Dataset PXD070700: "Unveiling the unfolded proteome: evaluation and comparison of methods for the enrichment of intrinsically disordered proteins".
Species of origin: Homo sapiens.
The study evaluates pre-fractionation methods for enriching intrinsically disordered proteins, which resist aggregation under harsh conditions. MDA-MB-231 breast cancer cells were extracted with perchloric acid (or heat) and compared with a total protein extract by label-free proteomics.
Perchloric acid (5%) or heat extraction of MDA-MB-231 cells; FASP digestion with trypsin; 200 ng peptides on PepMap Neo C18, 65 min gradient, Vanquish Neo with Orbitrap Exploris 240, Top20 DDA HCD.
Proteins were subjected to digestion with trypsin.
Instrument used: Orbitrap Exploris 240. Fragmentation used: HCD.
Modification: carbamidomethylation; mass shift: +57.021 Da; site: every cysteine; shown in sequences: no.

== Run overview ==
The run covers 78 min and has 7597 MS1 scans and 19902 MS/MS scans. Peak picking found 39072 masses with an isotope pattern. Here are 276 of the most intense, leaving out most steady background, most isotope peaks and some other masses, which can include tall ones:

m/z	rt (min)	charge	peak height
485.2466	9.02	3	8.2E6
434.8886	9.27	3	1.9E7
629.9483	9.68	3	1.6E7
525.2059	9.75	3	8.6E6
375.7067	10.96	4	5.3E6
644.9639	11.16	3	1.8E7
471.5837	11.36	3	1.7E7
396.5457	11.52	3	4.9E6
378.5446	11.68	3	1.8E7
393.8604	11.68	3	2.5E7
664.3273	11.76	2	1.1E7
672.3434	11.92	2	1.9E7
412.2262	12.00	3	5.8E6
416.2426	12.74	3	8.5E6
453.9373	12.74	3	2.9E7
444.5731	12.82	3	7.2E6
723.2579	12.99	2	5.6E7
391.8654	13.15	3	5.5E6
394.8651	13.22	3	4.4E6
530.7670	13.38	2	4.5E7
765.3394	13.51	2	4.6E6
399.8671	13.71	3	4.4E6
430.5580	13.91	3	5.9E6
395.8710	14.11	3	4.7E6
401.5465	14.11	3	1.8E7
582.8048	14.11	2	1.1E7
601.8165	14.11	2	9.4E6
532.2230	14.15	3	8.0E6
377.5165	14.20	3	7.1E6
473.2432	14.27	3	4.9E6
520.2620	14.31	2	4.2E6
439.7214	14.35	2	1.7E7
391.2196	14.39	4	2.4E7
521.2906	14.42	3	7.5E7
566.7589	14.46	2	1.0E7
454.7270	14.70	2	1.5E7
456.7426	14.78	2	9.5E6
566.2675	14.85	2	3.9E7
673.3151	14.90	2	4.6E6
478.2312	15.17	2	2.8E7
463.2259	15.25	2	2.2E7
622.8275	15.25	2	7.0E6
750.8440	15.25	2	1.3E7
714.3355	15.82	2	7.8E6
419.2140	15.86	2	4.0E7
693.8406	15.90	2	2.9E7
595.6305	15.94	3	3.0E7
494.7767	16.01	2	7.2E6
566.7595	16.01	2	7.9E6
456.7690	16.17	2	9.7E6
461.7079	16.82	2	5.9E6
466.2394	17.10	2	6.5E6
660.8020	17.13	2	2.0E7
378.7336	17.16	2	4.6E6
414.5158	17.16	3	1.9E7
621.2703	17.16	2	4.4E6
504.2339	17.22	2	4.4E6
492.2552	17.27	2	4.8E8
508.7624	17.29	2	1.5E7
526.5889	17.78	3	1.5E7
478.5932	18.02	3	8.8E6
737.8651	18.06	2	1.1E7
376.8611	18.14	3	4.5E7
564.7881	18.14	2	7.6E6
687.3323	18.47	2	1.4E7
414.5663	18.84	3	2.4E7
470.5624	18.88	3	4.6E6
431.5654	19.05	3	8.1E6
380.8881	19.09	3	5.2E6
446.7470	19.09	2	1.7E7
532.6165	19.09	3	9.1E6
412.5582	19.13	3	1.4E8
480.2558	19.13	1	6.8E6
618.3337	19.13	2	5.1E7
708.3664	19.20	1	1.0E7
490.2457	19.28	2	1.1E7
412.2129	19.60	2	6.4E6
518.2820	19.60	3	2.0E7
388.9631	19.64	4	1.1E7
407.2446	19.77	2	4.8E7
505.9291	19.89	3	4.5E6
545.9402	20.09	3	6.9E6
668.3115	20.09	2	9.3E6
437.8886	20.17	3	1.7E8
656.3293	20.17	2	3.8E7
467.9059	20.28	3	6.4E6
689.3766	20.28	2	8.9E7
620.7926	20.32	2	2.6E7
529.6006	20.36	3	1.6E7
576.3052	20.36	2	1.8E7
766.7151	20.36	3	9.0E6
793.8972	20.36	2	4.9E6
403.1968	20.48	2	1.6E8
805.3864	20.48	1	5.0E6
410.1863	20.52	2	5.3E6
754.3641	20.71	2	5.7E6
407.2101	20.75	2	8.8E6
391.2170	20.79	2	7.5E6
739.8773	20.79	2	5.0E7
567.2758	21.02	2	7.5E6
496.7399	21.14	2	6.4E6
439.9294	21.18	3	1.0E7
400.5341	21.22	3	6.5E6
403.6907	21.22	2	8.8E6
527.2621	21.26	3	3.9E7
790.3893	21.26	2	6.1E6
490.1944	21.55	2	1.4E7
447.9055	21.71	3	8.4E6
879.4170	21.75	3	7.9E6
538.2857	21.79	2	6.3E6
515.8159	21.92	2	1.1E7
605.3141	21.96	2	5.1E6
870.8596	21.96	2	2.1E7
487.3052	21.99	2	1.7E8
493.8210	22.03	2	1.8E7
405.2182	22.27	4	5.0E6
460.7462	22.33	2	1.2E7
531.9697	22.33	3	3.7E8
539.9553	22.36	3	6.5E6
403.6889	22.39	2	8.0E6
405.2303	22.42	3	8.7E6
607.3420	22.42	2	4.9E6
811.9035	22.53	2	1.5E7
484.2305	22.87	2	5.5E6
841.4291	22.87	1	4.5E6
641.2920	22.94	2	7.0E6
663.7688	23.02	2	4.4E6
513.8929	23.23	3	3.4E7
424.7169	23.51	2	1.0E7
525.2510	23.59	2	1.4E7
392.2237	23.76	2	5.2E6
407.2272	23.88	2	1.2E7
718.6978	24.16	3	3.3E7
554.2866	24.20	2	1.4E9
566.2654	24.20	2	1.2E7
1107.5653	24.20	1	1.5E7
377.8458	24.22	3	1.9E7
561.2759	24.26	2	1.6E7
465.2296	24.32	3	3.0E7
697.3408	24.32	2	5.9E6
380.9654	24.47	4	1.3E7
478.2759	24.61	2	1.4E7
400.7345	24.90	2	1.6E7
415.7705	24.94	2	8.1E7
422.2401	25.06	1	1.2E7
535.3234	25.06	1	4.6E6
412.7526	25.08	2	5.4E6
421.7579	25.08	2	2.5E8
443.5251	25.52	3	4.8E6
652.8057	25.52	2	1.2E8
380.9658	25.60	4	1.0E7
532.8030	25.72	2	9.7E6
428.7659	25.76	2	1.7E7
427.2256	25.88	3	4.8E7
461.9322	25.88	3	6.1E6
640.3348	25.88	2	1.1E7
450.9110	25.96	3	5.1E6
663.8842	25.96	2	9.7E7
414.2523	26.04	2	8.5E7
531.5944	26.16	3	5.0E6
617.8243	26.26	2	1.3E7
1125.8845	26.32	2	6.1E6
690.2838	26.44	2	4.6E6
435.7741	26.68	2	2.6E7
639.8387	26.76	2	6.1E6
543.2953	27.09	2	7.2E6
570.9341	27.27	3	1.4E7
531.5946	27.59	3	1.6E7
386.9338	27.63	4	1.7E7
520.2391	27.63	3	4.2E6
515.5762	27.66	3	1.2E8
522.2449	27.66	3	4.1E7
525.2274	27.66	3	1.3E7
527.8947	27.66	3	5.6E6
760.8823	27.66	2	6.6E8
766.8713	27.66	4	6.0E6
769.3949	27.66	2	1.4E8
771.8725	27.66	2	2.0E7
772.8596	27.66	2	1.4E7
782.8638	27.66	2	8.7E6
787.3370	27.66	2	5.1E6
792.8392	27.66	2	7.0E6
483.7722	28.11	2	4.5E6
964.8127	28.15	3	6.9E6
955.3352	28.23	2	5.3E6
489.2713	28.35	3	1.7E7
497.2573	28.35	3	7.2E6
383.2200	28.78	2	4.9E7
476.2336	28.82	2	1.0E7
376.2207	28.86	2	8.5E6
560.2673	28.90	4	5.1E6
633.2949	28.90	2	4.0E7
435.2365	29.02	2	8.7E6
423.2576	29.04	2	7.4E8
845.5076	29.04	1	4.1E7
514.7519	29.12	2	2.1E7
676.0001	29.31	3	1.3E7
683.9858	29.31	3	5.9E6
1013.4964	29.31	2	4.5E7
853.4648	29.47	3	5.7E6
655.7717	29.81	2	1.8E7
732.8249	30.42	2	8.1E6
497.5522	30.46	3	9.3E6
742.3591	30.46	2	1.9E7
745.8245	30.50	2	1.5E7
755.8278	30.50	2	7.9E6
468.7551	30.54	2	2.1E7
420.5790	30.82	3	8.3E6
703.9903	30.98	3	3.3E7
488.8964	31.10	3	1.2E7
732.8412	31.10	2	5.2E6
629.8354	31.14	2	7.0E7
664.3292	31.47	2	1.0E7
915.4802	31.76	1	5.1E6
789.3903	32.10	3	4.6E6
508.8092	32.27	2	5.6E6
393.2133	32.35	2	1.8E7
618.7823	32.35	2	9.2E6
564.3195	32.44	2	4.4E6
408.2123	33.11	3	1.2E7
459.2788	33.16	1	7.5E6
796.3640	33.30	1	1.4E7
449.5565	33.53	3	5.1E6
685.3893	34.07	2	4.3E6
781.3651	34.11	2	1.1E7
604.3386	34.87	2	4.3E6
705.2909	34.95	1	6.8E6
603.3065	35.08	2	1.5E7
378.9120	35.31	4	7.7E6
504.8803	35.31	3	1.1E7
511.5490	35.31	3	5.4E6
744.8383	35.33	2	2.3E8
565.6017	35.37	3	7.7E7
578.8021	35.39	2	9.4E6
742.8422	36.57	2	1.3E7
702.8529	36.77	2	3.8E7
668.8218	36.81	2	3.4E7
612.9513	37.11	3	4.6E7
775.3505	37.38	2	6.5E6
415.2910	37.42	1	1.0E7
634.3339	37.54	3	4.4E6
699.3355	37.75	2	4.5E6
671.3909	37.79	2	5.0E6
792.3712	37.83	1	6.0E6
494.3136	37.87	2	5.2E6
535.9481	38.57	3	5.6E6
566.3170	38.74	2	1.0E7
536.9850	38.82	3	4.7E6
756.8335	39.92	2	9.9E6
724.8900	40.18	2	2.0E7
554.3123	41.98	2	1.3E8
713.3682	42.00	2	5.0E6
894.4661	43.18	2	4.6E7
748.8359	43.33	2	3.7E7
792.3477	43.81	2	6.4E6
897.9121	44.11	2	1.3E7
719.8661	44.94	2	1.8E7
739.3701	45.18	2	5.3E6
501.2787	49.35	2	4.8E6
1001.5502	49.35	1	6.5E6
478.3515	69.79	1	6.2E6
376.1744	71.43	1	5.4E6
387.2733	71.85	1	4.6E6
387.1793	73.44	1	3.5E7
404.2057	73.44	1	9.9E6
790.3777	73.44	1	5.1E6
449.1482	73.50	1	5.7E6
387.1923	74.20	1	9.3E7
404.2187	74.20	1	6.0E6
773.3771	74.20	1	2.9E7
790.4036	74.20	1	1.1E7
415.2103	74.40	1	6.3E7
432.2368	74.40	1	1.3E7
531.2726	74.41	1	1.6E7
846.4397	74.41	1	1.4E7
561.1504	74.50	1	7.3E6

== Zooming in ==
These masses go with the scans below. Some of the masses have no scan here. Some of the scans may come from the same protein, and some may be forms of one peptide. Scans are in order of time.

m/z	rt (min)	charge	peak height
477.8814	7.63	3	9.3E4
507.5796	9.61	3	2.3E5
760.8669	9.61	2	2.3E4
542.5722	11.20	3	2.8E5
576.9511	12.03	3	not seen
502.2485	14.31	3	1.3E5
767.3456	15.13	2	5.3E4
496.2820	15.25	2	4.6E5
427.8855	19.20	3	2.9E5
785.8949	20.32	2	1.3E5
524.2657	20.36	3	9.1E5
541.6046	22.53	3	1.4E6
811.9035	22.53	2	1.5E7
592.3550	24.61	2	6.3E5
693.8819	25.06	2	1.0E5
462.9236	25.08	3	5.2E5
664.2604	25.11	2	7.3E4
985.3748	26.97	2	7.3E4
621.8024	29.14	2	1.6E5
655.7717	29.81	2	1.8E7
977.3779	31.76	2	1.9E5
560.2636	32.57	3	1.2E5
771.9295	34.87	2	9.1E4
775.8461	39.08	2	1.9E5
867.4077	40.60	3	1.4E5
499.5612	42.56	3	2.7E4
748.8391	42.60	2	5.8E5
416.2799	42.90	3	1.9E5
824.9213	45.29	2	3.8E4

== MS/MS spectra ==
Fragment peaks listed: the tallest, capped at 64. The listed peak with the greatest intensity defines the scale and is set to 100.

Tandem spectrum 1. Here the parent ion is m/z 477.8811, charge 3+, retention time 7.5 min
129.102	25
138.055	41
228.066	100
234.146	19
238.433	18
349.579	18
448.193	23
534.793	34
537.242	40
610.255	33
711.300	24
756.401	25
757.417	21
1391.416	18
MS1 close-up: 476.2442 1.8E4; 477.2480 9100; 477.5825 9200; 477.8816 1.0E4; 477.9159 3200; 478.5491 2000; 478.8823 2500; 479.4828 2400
Rank 1: SHGSPAPSTSSTCR [60%]
Protein: Dual specificity calcium/calmodulin-dependent 3',5'-cyclic nucleotide phosphodiesterase 1C (PDE1C, Q14123), if the peptide is right
What each peak is: y8^2+ = 448.193, b6 = 537.242, y5 = 610.255, y6 = 711.300

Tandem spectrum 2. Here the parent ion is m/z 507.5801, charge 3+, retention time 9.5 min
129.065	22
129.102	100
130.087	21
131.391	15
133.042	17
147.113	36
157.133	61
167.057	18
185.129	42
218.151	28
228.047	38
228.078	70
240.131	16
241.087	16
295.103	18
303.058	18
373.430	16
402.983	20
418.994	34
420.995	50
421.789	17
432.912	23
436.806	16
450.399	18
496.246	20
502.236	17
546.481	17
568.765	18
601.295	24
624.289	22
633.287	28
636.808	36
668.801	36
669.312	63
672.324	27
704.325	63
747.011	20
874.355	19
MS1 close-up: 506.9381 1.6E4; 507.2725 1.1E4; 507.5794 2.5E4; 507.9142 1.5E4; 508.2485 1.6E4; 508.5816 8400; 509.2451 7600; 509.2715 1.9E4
Rank 1: LAAEEQQKEM(+15.99)EAK [99%]
Protein: Dual specificity calcium/calmodulin-dependent 3',5'-cyclic nucleotide phosphodiesterase 1C (PDE1C, Q14123)
What each peak is: y1-H2O = 129.102, y1-NH3 = 130.087, y1 = 147.113, a2 = 157.133, b2 = 185.129, y2 = 218.151, b5-H2O = 496.246, y9^2+ = 568.765, y10^2+ = 633.287, y11-CH4SO^2+ = 636.808, y11^2+ = 668.801, y12-CH4SO^2+ = 672.324, y12^2+ = 704.325

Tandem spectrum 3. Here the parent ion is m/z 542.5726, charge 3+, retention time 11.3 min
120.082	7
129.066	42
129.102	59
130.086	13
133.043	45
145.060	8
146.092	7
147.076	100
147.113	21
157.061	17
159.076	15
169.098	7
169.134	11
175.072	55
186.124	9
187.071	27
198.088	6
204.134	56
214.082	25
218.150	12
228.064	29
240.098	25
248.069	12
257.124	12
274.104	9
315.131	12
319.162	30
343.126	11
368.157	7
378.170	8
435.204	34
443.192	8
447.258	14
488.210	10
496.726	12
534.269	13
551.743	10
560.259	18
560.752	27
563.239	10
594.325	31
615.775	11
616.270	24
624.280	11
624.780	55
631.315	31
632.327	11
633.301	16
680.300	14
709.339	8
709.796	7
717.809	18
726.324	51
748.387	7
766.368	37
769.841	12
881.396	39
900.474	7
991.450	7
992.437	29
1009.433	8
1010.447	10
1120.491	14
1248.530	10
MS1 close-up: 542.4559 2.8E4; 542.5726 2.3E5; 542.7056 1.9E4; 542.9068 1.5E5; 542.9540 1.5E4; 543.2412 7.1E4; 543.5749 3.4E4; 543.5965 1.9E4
Rank 1: SSGEQQQN(+0.98)GDFKDGK [99%]
Protein: Dual specificity calcium/calmodulin-dependent 3',5'-cyclic nucleotide phosphodiesterase 1C (PDE1C, Q14123)
What each peak is: imm(F) = 120.082, y1-H2O = 129.102, y1-NH3 = 130.086, internal-SG = 145.060, a2 = 147.076, y1 = 147.113, b2-H2O = 157.061, internal-GE-CO = 159.076, b2 = 175.072, y2-H2O = 186.124, internal-GE = 187.071, y2 = 204.134, b3-H2O = 214.082, internal-QQ = 257.124, internal-SGE = 274.104, internal-GEQ = 315.131, y3 = 319.162, b4-H2O = 343.126, internal-GEQQ = 443.192, y4 = 447.258, y9-NH3^2+ = 496.726, y10-H2O^2+ = 560.259, y10-NH3^2+ = 560.752, y5 = 594.325, y11-H2O^2+ = 624.280, y11-NH3^2+ = 624.780, y13-NH3^2+ = 717.809, y13^2+ = 726.324, y7 = 766.368, y14^2+ = 769.841, y8 = 881.396, y9-H2O = 991.450, y9-NH3 = 992.437, y10-NH3 = 1120.491

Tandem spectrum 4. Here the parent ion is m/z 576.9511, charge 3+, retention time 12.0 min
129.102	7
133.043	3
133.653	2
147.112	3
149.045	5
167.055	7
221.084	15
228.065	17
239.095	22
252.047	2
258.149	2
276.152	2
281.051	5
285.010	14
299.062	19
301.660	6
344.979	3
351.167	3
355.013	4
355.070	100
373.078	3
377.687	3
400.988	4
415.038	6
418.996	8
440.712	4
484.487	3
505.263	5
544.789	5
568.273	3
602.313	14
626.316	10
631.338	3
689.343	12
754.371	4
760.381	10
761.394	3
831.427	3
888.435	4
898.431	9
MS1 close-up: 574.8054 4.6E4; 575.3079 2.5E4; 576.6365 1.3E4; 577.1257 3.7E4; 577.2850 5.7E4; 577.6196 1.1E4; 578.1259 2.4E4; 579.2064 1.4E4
Rank 1: KEEPAAAGSGAASPSAAEK [99%]
Protein: Myristoylated alanine-rich C-kinase substrate (MARCKS, P29966)
What each peak is: y1-H2O = 129.102, y1 = 147.112, b2 = 258.149, y2 = 276.152, y6^2+ = 301.660, b8^2+ = 377.687, b10-H2O^2+ = 440.712, y5 = 505.263, y6 = 602.313, b6 = 626.316, y7 = 689.343, b8 = 754.371, y8 = 760.381, y9 = 831.427, y10 = 888.435, b10 = 898.431

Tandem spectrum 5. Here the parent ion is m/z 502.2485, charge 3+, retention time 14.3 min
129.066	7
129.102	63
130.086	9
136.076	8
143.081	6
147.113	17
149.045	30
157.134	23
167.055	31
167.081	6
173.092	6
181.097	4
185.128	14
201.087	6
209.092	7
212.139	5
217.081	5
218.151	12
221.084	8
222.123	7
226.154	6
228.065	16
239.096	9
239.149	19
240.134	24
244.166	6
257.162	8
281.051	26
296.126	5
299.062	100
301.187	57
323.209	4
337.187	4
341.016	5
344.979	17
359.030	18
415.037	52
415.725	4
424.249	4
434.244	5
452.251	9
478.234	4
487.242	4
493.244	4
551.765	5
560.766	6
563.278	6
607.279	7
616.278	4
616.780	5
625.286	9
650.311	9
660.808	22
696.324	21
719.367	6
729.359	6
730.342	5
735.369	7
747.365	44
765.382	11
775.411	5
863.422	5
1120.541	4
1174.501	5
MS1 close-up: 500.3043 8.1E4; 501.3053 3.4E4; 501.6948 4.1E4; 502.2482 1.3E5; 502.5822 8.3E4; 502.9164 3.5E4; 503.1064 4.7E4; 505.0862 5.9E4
Relative to scan 2, the neutral mass is about 15.99 Da lighter. The peaks in common include scan 2's b2, y1 and y2. Shifted by that mass, divided by the ion's charge: scan 2's y9^2+ to 560.766, y10^2+ to 625.286, y11^2+ to 660.808, y12^2+ to 696.324.
Rank 1: LAAEEQQKEMEAK [99%]
Protein: Dual specificity calcium/calmodulin-dependent 3',5'-cyclic nucleotide phosphodiesterase 1C (PDE1C, Q14123)
What each peak is: y1-H2O = 129.102, y1-NH3 = 130.086, y1 = 147.113, a2 = 157.134, b2 = 185.128, y2 = 218.151, y4 = 478.234, y8-H2O^2+ = 487.242, y9-H2O^2+ = 551.765, y9^2+ = 560.766, y5 = 607.279, y10-H2O^2+ = 616.278, y10-NH3^2+ = 616.780, y10^2+ = 625.286, y11^2+ = 660.808, y12^2+ = 696.324, y6 = 735.369, y7 = 863.422, y9 = 1120.541

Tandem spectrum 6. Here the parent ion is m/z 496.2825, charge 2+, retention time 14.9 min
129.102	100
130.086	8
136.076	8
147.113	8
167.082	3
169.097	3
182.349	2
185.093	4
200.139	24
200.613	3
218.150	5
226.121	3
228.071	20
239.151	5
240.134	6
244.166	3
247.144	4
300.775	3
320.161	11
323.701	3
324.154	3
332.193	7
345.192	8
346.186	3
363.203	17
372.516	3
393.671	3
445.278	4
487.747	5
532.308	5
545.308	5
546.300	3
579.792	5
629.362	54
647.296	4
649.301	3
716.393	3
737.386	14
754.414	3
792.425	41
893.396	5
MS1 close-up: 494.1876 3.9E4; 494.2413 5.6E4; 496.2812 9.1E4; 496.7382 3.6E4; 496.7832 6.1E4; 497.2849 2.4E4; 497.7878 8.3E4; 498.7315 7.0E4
Rank 1: AKYPSLGQK [99%]
Protein: Alpha-endosulfine (ENSA, O43768)
What each peak is: y1-H2O = 129.102, y1-NH3 = 130.086, imm(Y) = 136.076, y1 = 147.113, internal-PS-H2O = 167.082, internal-PS = 185.093, b2 = 200.139, y3 = 332.193, b3-H2O = 345.192, b3 = 363.203, y4 = 445.278, y5 = 532.308, y6 = 629.362, y7 = 792.425

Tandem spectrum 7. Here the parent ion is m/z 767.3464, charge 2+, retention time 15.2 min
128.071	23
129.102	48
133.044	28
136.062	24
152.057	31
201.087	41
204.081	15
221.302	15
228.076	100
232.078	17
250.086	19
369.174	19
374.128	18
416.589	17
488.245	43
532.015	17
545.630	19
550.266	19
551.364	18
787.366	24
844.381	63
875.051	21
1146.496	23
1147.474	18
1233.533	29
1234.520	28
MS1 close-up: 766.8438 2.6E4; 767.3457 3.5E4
Rank 1: EAVSSSQGPSDPTDR at M+1 [90%]
Protein: Protein PMS2CL (PMS2CL, Q68D20)
What each peak is: b2 = 201.087, b4-H2O = 369.174, y4 = 488.245, y7 = 787.366, y8 = 844.381, y11 = 1146.496, y12 = 1233.533

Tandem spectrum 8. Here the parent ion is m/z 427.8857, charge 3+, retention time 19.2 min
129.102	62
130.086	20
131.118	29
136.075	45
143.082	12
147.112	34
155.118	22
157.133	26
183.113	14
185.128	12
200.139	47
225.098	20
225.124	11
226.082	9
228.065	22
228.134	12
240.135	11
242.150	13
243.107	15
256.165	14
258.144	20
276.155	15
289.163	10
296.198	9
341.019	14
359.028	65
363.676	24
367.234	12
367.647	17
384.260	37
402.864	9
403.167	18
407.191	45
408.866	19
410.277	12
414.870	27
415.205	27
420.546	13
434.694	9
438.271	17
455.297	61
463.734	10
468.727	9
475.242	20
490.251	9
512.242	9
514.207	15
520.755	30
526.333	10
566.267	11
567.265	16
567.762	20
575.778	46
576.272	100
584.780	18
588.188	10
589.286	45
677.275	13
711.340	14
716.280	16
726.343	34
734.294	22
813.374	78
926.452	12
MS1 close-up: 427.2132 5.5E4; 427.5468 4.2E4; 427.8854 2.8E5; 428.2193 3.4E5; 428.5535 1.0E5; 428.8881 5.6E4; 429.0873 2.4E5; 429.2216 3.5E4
Rank 1: IQNISHNWNR [99%]
Protein: Dual specificity calcium/calmodulin-dependent 3',5'-cyclic nucleotide phosphodiesterase 1C (PDE1C, Q14123)
What each peak is: b2-NH3 = 225.124, b2 = 242.150, y2 = 289.163, y5^2+ = 363.676, y6^2+ = 407.191, y7^2+ = 463.734, y3 = 475.242, y8-NH3^2+ = 512.242, y8^2+ = 520.755, y9-H2O^2+ = 575.778, y9-NH3^2+ = 576.272, y9^2+ = 584.780, y4 = 589.286, y5 = 726.343, y6 = 813.374, y7 = 926.452

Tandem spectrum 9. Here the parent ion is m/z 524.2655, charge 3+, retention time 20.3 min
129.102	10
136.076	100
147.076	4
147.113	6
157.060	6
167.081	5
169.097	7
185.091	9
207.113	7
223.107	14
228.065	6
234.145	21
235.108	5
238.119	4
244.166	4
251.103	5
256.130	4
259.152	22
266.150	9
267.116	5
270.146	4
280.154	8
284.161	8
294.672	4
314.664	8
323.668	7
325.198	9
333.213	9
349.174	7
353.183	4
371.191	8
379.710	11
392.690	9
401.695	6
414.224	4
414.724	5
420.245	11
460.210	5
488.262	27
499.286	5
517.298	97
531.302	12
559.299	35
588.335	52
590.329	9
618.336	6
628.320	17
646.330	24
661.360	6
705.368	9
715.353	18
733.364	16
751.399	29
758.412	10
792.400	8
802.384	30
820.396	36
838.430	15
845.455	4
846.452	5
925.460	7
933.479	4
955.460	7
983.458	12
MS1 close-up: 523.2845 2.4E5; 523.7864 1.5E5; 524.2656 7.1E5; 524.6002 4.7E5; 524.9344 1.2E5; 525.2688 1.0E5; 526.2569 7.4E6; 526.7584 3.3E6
Rank 1: RPAYASSSYAPSVSK [99%]
Protein: Dual specificity calcium/calmodulin-dependent 3',5'-cyclic nucleotide phosphodiesterase 1C (PDE1C, Q14123)
What each peak is: y1-H2O = 129.102, imm(Y) = 136.076, y1 = 147.113, internal-PS-H2O = 167.081, internal-PA = 169.097, internal-PS = 185.091, internal-AY-CO = 207.113, internal-SY-CO = 223.107, y2 = 234.145, internal-AY = 235.108, internal-APS-H2O = 238.119, internal-SY = 251.103, internal-APS = 256.130, y5^2+ = 259.152, internal-PSV-H2O = 266.150, b5^2+ = 280.154, internal-PSV = 284.161, y6^2+ = 294.672, b6-H2O^2+ = 314.664, b6^2+ = 323.668, b3 = 325.198, y3 = 333.213, internal-PSVS = 371.191, b8-H2O^2+ = 401.695, y4 = 420.245, b4 = 488.262, y5-H2O = 499.286, y5 = 517.298, a5 = 531.302, b5 = 559.299, y6 = 588.335, a6 = 618.336, b6-H2O = 628.320, b6 = 646.330, a7 = 705.368, b7-H2O = 715.353, b7 = 733.364, y7 = 751.399, a8 = 792.400, b8-H2O = 802.384, b8 = 820.396, y8 = 838.430, y9 = 925.460, a9 = 955.460, b9 = 983.458

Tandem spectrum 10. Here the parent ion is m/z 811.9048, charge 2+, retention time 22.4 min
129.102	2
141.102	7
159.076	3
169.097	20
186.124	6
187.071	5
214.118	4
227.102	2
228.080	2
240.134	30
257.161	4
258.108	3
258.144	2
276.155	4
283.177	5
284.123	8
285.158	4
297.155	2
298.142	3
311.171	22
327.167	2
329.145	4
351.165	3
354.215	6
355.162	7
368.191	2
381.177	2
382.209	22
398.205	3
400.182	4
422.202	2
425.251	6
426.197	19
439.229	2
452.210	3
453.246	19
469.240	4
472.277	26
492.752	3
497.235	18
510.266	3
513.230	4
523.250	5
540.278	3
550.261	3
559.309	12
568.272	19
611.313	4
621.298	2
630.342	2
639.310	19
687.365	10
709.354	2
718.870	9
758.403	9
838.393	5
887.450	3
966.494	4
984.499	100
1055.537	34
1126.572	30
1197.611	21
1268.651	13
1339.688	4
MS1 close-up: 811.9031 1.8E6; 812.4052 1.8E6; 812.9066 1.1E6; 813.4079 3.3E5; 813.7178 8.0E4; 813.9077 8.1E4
Rank 1: GEPAAAAAPEAGASPVEK [99%]
Protein: Myristoylated alanine-rich C-kinase substrate (MARCKS, P29966)
What each peak is: y1-H2O = 129.102, internal-PA-CO = 141.102, a2 = 159.076, internal-PA = 169.097, b2 = 187.071, internal-AAA = 214.118, internal-EP = 227.102, internal-PAA = 240.134, internal-EAG = 258.108, y2-H2O = 258.144, y2 = 276.155, b3 = 284.123, internal-AAAA = 285.158, internal-EPA = 298.142, internal-PAAA = 311.171, a4 = 327.167, internal-EAGA = 329.145, b4 = 355.162, internal-PAAAA = 382.209, a5 = 398.205, b5 = 426.197, internal-PAAAAA = 453.246, a6 = 469.240, y4 = 472.277, y10^2+ = 492.752, b6 = 497.235, internal-PEAGAS = 513.230, a7 = 540.278, b7-H2O = 550.261, y5 = 559.309, b7 = 568.272, a8 = 611.313, b8-H2O = 621.298, y6 = 630.342, b8 = 639.310, y7 = 687.365, y16^2+ = 718.870, y8 = 758.403, y9 = 887.450, y10-H2O = 966.494, y10 = 984.499, y11 = 1055.537, y12 = 1126.572, y13 = 1197.611, y14 = 1268.651, y15 = 1339.688

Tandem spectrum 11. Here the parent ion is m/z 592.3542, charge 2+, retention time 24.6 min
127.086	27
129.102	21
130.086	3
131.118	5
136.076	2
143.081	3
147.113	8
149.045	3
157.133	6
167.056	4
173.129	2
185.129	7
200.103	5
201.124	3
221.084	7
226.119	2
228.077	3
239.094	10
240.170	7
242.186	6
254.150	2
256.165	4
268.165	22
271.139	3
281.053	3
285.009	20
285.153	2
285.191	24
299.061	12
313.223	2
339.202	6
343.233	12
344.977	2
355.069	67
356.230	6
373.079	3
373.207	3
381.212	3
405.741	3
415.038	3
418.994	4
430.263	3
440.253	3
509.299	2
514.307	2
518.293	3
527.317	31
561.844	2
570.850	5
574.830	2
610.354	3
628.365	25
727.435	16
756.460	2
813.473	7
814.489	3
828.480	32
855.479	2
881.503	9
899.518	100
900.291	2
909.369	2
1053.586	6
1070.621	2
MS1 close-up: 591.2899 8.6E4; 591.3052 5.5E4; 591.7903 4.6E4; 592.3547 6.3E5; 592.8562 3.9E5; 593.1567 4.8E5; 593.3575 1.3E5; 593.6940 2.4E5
Rank 1: LK(+43.01)ATVTPSPVK [90%]
Protein: Nuclear ubiquitous casein and cyclin-dependent kinase substrate 1 (NUCKS1, Q9H1E3)
What each peak is: y1-H2O = 129.102, y1-NH3 = 130.086, y1 = 147.113, internal-TV-CO = 173.129, internal-TV = 201.124, b2-NH3 = 268.165, b2 = 285.191, b3-NH3 = 339.202, y3 = 343.233, b3 = 356.230, internal-ATVT = 373.207, internal-PSPV = 381.212, y8-H2O^2+ = 405.741, y4 = 430.263, b4-NH3 = 440.253, y5 = 527.317, y6-H2O = 610.354, y6 = 628.365, y7 = 727.435, y8 = 828.480, y9-H2O = 881.503, y9 = 899.518, y10-NH3 = 1053.586, y10 = 1070.621

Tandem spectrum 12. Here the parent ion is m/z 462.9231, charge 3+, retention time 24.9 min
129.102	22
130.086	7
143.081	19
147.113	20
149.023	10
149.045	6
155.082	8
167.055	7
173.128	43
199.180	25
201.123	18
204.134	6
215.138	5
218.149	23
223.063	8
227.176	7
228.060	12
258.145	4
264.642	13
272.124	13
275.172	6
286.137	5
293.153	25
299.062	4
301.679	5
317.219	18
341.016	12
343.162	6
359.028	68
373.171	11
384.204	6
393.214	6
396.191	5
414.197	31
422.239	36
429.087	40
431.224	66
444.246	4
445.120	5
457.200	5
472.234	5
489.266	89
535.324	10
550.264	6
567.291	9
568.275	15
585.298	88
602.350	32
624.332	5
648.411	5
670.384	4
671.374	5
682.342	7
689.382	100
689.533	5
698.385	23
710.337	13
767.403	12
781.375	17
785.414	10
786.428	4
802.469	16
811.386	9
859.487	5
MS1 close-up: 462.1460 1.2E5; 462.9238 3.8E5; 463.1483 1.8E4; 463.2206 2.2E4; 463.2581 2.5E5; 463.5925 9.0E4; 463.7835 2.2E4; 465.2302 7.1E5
Rank 1: KSTNPGISIGDVAK [99%]
Protein: High mobility group protein B3 (HMGB3, O15347)
What each peak is: y1-H2O = 129.102, y1-NH3 = 130.086, y1 = 147.113, internal-PG = 155.082, y2-NH3 = 201.123, y2 = 218.149, internal-GIS = 258.145, b5^2+ = 264.642, internal-GDV = 272.124, internal-IGD = 286.137, b6^2+ = 293.153, y6^2+ = 301.679, y3 = 317.219, internal-GDVA = 343.162, internal-SIGD = 373.171, b8-H2O^2+ = 384.204, b8^2+ = 393.214, b4-NH3 = 414.197, b4 = 431.224, y5 = 489.266, b6-H2O = 567.291, b6-NH3 = 568.275, b6 = 585.298, y6 = 602.350, a7 = 670.384, y7-H2O = 671.374, y7 = 689.382, b7 = 698.385, b8-H2O = 767.403, b8 = 785.414, y8 = 802.469, y9 = 859.487

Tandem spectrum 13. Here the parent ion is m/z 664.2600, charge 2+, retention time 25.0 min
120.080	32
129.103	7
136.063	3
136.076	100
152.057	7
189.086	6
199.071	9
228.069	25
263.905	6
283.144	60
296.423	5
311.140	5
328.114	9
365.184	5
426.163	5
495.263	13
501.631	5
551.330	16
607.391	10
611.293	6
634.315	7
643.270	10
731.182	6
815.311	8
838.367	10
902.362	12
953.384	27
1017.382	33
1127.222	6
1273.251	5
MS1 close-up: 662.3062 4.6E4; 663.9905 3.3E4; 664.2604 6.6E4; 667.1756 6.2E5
Rank 1: YFDSGDYN(+0.98)M(+15.99)AK [98%]
Protein: Alpha-endosulfine (ENSA, O43768) (or a close relative)
What each peak is: imm(F) = 120.080, y1-H2O = 129.103, imm(Y) = 136.076, a2 = 283.144, b2 = 311.140, y3 = 365.184, b3 = 426.163, y5 = 643.270, y7 = 815.311, y8 = 902.362, y9-CH4SO = 953.384, y9 = 1017.382

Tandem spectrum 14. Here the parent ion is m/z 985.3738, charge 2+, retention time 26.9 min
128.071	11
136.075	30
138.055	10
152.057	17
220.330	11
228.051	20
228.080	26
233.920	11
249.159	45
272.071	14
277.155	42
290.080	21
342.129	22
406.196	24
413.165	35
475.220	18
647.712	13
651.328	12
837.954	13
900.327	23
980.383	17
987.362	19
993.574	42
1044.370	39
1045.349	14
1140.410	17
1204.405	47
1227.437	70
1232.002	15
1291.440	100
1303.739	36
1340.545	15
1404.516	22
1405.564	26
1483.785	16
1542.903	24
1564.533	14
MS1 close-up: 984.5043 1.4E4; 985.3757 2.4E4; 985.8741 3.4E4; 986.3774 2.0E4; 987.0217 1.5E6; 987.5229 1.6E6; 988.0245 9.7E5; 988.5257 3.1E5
Rank 1: YLECISCGSSDM(+15.99)SCER [99%]
Protein: Urokinase plasminogen activator surface receptor (PLAUR, Q03405)
What each peak is: imm(Y) = 136.075, a2 = 249.159, internal-EC-H2O = 272.071, b2 = 277.155, internal-EC = 290.080, b3 = 406.196, y7 = 900.327, y8 = 987.362, y9 = 1044.370, y10-CH4SO = 1140.410, y10 = 1204.405, y11-CH4SO = 1227.437, y11 = 1291.440, y12 = 1404.516, y13 = 1564.533

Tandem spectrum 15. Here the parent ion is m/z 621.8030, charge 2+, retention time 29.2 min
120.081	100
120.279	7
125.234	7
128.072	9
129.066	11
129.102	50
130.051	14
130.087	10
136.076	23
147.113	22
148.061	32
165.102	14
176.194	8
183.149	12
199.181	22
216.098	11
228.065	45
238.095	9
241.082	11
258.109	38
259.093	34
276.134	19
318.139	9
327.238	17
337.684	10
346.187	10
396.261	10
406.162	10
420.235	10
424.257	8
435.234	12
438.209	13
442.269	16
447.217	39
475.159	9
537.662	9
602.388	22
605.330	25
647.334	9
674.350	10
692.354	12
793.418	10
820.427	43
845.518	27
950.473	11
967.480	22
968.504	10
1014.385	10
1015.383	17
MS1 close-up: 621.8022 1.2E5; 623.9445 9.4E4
Rank 1: KVVDYSQFQE [99%]
Protein: Nuclear ubiquitous casein and cyclin-dependent kinase substrate 1 (NUCKS1, Q9H1E3)
What each peak is: imm(F) = 120.081, y1-H2O = 130.051, imm(Y) = 136.076, y1 = 148.061, internal-SQ = 216.098, y2-H2O = 258.109, y2-NH3 = 259.093, internal-QF = 276.134, b3 = 327.238, b6-H2O^2+ = 337.684, y3-NH3 = 406.162, b4-H2O = 424.257, b4 = 442.269, b5 = 605.330, b6-H2O = 674.350, b6 = 692.354, b7 = 820.427, b8-NH3 = 950.473, b8 = 967.480

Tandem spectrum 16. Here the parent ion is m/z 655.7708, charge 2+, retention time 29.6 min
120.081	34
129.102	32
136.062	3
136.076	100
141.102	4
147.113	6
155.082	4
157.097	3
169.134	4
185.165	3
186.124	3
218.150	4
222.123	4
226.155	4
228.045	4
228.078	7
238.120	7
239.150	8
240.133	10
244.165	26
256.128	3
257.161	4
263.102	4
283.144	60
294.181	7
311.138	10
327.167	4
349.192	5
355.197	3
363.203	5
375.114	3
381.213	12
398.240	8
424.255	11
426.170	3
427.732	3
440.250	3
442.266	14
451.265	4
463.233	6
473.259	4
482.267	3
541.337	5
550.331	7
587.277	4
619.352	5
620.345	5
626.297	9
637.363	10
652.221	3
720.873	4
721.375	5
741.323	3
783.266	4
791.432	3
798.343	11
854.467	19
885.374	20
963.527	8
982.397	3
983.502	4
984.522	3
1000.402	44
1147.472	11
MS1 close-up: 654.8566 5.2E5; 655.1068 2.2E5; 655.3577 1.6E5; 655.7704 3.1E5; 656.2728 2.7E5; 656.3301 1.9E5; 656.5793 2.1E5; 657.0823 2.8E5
Relative to scan 13, this peptide measures about 16.98 Da lighter. Shared peaks include scan 13's b2 and b3. Moved by the same mass: scan 13's y5 to 626.297, y7 to 798.343, y8 to 885.374, y9 to 1000.402.
Rank 1: YFDSGDYNMAK [99%]
Protein: Alpha-endosulfine (ENSA, O43768) (or a close relative)
What each peak is: imm(F) = 120.081, y1-H2O = 129.102, imm(Y) = 136.076, y1 = 147.113, y2 = 218.150, internal-FD = 263.102, a2 = 283.144, b2 = 311.138, y3 = 349.192, internal-DSGD = 375.114, b3 = 426.170, y4 = 463.233, y5 = 626.297, y6 = 741.323, y7 = 798.343, y8 = 885.374, y9-H2O = 982.397, y9 = 1000.402, y10 = 1147.472

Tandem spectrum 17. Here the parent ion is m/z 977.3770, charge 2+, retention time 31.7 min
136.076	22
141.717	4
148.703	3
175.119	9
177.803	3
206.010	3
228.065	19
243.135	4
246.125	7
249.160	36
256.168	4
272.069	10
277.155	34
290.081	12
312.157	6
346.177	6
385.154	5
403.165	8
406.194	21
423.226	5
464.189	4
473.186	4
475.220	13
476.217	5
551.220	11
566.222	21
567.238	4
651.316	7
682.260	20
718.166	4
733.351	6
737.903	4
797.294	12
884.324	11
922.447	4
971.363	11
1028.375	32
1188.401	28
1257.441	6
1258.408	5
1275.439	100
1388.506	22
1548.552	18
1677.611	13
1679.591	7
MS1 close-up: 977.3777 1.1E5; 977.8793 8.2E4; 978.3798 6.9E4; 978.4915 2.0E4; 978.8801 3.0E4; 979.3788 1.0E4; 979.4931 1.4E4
Against scan 14, this peptide measures about 15.99 Da lighter. Recurring here: that scan's b2 and b3. Shifted by that mass: that scan's y7 to 884.324, y8 to 971.363, y9 to 1028.375, y10 to 1188.401, y11 to 1275.439.
Rank 1: YLECISCGSSDMSCER [99%]
Protein: Urokinase plasminogen activator surface receptor (PLAUR, Q03405)
What each peak is: imm(Y) = 136.076, y1 = 175.119, internal-LE = 243.135, a2 = 249.160, internal-EC-H2O = 272.069, b2 = 277.155, internal-EC = 290.081, internal-LEC-H2O = 385.154, internal-LEC = 403.165, b3 = 406.194, y3 = 464.189, y4 = 551.220, b4 = 566.222, y5 = 682.260, y6 = 797.294, y7 = 884.324, y8 = 971.363, y9 = 1028.375, y10 = 1188.401, y11-H2O = 1257.441, y11-NH3 = 1258.408, y11 = 1275.439, y12 = 1388.506, y13 = 1548.552, y14 = 1677.611

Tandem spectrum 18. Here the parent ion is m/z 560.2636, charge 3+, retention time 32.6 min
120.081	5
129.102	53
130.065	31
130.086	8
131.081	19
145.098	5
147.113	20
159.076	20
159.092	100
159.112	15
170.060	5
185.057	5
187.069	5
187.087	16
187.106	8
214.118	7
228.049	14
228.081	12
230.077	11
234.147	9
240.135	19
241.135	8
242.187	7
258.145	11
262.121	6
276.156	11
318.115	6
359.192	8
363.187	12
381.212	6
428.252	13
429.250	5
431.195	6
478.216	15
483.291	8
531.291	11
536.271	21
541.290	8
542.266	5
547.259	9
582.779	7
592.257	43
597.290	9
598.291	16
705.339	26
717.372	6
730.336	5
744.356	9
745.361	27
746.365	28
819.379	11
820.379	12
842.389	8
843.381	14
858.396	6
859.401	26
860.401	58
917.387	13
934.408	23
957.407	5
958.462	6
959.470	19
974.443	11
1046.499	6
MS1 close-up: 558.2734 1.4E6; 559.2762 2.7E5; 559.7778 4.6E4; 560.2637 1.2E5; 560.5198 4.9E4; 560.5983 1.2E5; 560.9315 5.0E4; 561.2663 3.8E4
Rank 1: KLGEMWN(+0.98)NLNDSEK [70%] / KLGEMWNN(+0.98)LNDSEK [30%]
Protein: High mobility group protein B3 (HMGB3, O15347)
What each peak is (first sequence): y1-H2O = 129.102, y1-NH3 = 130.086, y1 = 147.113, imm(W) = 159.092, internal-N(+0.98)N = 230.077, b2 = 242.187, y2-H2O = 258.145, y2 = 276.156, internal-GEM = 318.115, y3 = 363.187, b4 = 428.252, internal-LGEM = 431.195, y4 = 478.216, b5-H2O = 541.290, b5-NH3 = 542.266, y5 = 592.257, y6 = 705.339, a6 = 717.372, b6 = 745.361, y7 = 819.379, b7-H2O = 842.389, b7-NH3 = 843.381, b7 = 860.401, y8-NH3 = 917.387, y8 = 934.408, b8-NH3 = 957.407, b8 = 974.443

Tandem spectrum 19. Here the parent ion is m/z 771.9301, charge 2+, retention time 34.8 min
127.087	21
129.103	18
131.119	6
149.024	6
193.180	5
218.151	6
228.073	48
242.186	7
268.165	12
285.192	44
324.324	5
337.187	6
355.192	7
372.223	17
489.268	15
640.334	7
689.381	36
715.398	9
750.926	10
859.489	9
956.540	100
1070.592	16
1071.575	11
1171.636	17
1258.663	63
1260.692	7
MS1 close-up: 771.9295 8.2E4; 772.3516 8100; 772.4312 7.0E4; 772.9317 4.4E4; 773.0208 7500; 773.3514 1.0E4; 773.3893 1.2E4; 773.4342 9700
Compared with scan 12, the neutral mass is about 156.10 Da heavier. Recurring here: that scan's y2, y5, y7 and y9.
Rank 1: IK(+43.01)STNPGISIGDVAK [90%]
Protein: High mobility group protein B3 (HMGB3, O15347)
What each peak is: y1-H2O = 129.103, y2 = 218.151, b2-NH3 = 268.165, b2 = 285.192, b3-NH3 = 355.192, b3 = 372.223, y5 = 489.268, y7 = 689.381, y14^2+ = 715.398, y9 = 859.489, y10 = 956.540, y11 = 1070.592, y12 = 1171.636, y13 = 1258.663

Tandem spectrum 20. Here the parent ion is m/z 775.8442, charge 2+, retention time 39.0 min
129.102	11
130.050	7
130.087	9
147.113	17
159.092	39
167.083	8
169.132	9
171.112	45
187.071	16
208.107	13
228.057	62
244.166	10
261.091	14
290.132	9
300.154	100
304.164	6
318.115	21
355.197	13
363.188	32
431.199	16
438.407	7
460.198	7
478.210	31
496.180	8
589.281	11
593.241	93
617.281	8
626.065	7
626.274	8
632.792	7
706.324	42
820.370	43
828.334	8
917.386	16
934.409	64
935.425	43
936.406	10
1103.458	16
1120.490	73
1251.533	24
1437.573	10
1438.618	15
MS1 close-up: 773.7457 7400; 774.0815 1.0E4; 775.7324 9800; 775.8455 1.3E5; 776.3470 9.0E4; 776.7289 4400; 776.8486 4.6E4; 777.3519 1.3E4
Rank 1: LGEMWNNLN(+0.98)DSEK [99%]
Protein: High mobility group protein B3 (HMGB3, O15347)
What each peak is: y1-H2O = 129.102, y1-NH3 = 130.087, y1 = 147.113, imm(W) = 159.092, b2 = 171.112, internal-GE = 187.071, internal-EM = 261.091, b3 = 300.154, y3 = 363.188, b4 = 431.199, y4-H2O = 460.198, y4 = 478.210, a5 = 589.281, y5 = 593.241, b5 = 617.281, y10^2+ = 626.274, y6 = 706.324, y7 = 820.370, b7-NH3 = 828.334, y8-NH3 = 917.386, y8 = 934.409, y9-NH3 = 1103.458, y9 = 1120.490, y10 = 1251.533, y12 = 1437.573

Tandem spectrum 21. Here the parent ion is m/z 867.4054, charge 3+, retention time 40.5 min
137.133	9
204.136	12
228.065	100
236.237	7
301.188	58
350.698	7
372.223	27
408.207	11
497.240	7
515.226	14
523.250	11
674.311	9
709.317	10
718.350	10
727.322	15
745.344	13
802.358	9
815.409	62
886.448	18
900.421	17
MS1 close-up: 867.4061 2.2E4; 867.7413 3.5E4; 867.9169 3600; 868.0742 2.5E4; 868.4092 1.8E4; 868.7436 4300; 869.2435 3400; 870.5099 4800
Rank 1: TEDSGLAAGPPEAAGENFAPCSVAPGK [90%]
Protein: FLYWCH family member 2 (FLYWCH2, Q96CP2)
What each peak is: y2 = 204.136, y3 = 301.188, y4 = 372.223, y8^2+ = 408.207, internal-PCSVA = 515.226, internal-PPEAAG = 523.250, b7 = 674.311, y7 = 718.350, b8-H2O = 727.322, b8 = 745.344, b9 = 802.358, y8 = 815.409, y9 = 886.448

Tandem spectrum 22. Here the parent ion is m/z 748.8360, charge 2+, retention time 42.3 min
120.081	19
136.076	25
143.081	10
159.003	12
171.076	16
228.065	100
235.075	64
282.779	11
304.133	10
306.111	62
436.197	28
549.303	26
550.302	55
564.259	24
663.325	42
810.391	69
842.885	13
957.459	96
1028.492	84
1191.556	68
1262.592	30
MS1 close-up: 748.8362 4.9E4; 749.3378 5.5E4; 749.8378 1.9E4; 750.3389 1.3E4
Rank 1: M(+15.99)SAYAFFVQTCR [99%]
Protein: High mobility group protein B3 (HMGB3, O15347)
What each peak is: imm(F) = 120.081, imm(Y) = 136.076, b2-CH4SO = 171.076, b2 = 235.075, b3 = 306.111, y3 = 436.197, y4 = 564.259, y5 = 663.325, y6 = 810.391, y7 = 957.459, y8 = 1028.492, y9 = 1191.556, y10 = 1262.592

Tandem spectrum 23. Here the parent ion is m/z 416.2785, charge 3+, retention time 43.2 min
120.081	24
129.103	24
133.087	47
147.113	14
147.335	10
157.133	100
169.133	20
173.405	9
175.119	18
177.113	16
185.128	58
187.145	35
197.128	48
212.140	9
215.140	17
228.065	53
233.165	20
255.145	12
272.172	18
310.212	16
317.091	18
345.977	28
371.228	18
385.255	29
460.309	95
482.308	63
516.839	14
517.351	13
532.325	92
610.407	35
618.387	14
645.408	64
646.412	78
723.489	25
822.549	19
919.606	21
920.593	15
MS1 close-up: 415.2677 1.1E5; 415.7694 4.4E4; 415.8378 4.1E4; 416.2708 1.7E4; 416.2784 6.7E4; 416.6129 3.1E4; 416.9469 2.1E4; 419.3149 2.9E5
Rank 1: LTLPVIKPPLR [98%]
Protein: Dual specificity calcium/calmodulin-dependent 3',5'-cyclic nucleotide phosphodiesterase 1C (PDE1C, Q14123)
What each peak is: y1 = 175.119, a2 = 187.145, b2-H2O = 197.128, b2 = 215.140, b3-H2O = 310.212, y3 = 385.255, y8^2+ = 460.309, y4 = 482.308, y5 = 610.407, y6 = 723.489, y7 = 822.549, y8 = 919.606

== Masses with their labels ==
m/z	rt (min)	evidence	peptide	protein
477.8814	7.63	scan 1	SHGSPAPSTSSTCR (uncertain)	PDE1C, if the peptide is right
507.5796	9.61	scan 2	LAAEEQQKEM(+15.99)EAK	PDE1C
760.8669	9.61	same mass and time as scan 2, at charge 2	LAAEEQQKEM(+15.99)EAK	PDE1C
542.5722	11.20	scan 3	SSGEQQQN(+0.98)GDFKDGK	PDE1C
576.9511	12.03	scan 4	KEEPAAAGSGAASPSAAEK	MARCKS
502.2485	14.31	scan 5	LAAEEQQKEMEAK	PDE1C
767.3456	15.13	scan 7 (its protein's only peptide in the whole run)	EAVSSSQGPSDPTDR at M+1	PMS2CL (rests on one peptide)
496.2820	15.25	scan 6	AKYPSLGQK	ENSA
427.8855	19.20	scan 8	IQNISHNWNR	PDE1C
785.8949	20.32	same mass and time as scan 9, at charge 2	RPAYASSSYAPSVSK	PDE1C
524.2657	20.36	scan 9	RPAYASSSYAPSVSK	PDE1C
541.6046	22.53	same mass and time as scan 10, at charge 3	GEPAAAAAPEAGASPVEK	MARCKS
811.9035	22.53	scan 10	GEPAAAAAPEAGASPVEK	MARCKS
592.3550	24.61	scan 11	LK(+43.01)ATVTPSPVK	NUCKS1
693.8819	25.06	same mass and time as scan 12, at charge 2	KSTNPGISIGDVAK	HMGB3
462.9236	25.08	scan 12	KSTNPGISIGDVAK	HMGB3
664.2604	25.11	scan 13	YFDSGDYN(+0.98)M(+15.99)AK	ENSA (or a close relative)
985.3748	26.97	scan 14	YLECISCGSSDM(+15.99)SCER	PLAUR
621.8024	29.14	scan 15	KVVDYSQFQE	NUCKS1
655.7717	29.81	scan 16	YFDSGDYNMAK	ENSA (or a close relative)
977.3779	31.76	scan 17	YLECISCGSSDMSCER	PLAUR
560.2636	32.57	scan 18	KLGEMWN(+0.98)NLNDSEK (site uncertain)	HMGB3
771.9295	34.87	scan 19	IK(+43.01)STNPGISIGDVAK	HMGB3
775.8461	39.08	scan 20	LGEMWNNLN(+0.98)DSEK	HMGB3
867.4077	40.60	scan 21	TEDSGLAAGPPEAAGENFAPCSVAPGK	FLYWCH2
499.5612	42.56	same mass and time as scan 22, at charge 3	M(+15.99)SAYAFFVQTCR	HMGB3
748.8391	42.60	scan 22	M(+15.99)SAYAFFVQTCR	HMGB3
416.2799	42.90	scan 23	LTLPVIKPPLR	PDE1C
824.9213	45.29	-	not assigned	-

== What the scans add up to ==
- Scans 2, 3, 5, 8, 9 and 23: 5 peptides of Dual specificity calcium/calmodulin-dependent 3',5'-cyclic nucleotide phosphodiesterase 1C (PDE1C, Q14123). These scans cover residues 541-553, 597-611, 650-660, 664-678 and 699-708 of its 709 residues. Scan 1 may belong here too.
- Scans 4 and 10: 2 peptides of Myristoylated alanine-rich C-kinase substrate (MARCKS, P29966). These scans cover residues 69-105 of its 332 residues.
- Scans 6, 13 and 16: 2 peptides of Alpha-endosulfine (ENSA, O43768). These scans cover residues 39-47 and 64-74 of its 121 residues. 1 of the peptides could also come from a close relative.
- Scans 11 and 15: 2 peptides of Nuclear ubiquitous casein and cyclin-dependent kinase substrate 1 (NUCKS1, Q9H1E3). These scans cover residues 9-18 and 174-184 of its 243 residues.
- Scans 12, 18, 19, 20 and 22: 5 peptides of High mobility group protein B3 (HMGB3, O15347). These scans cover residues 13-24 and 111-139 of its 200 residues.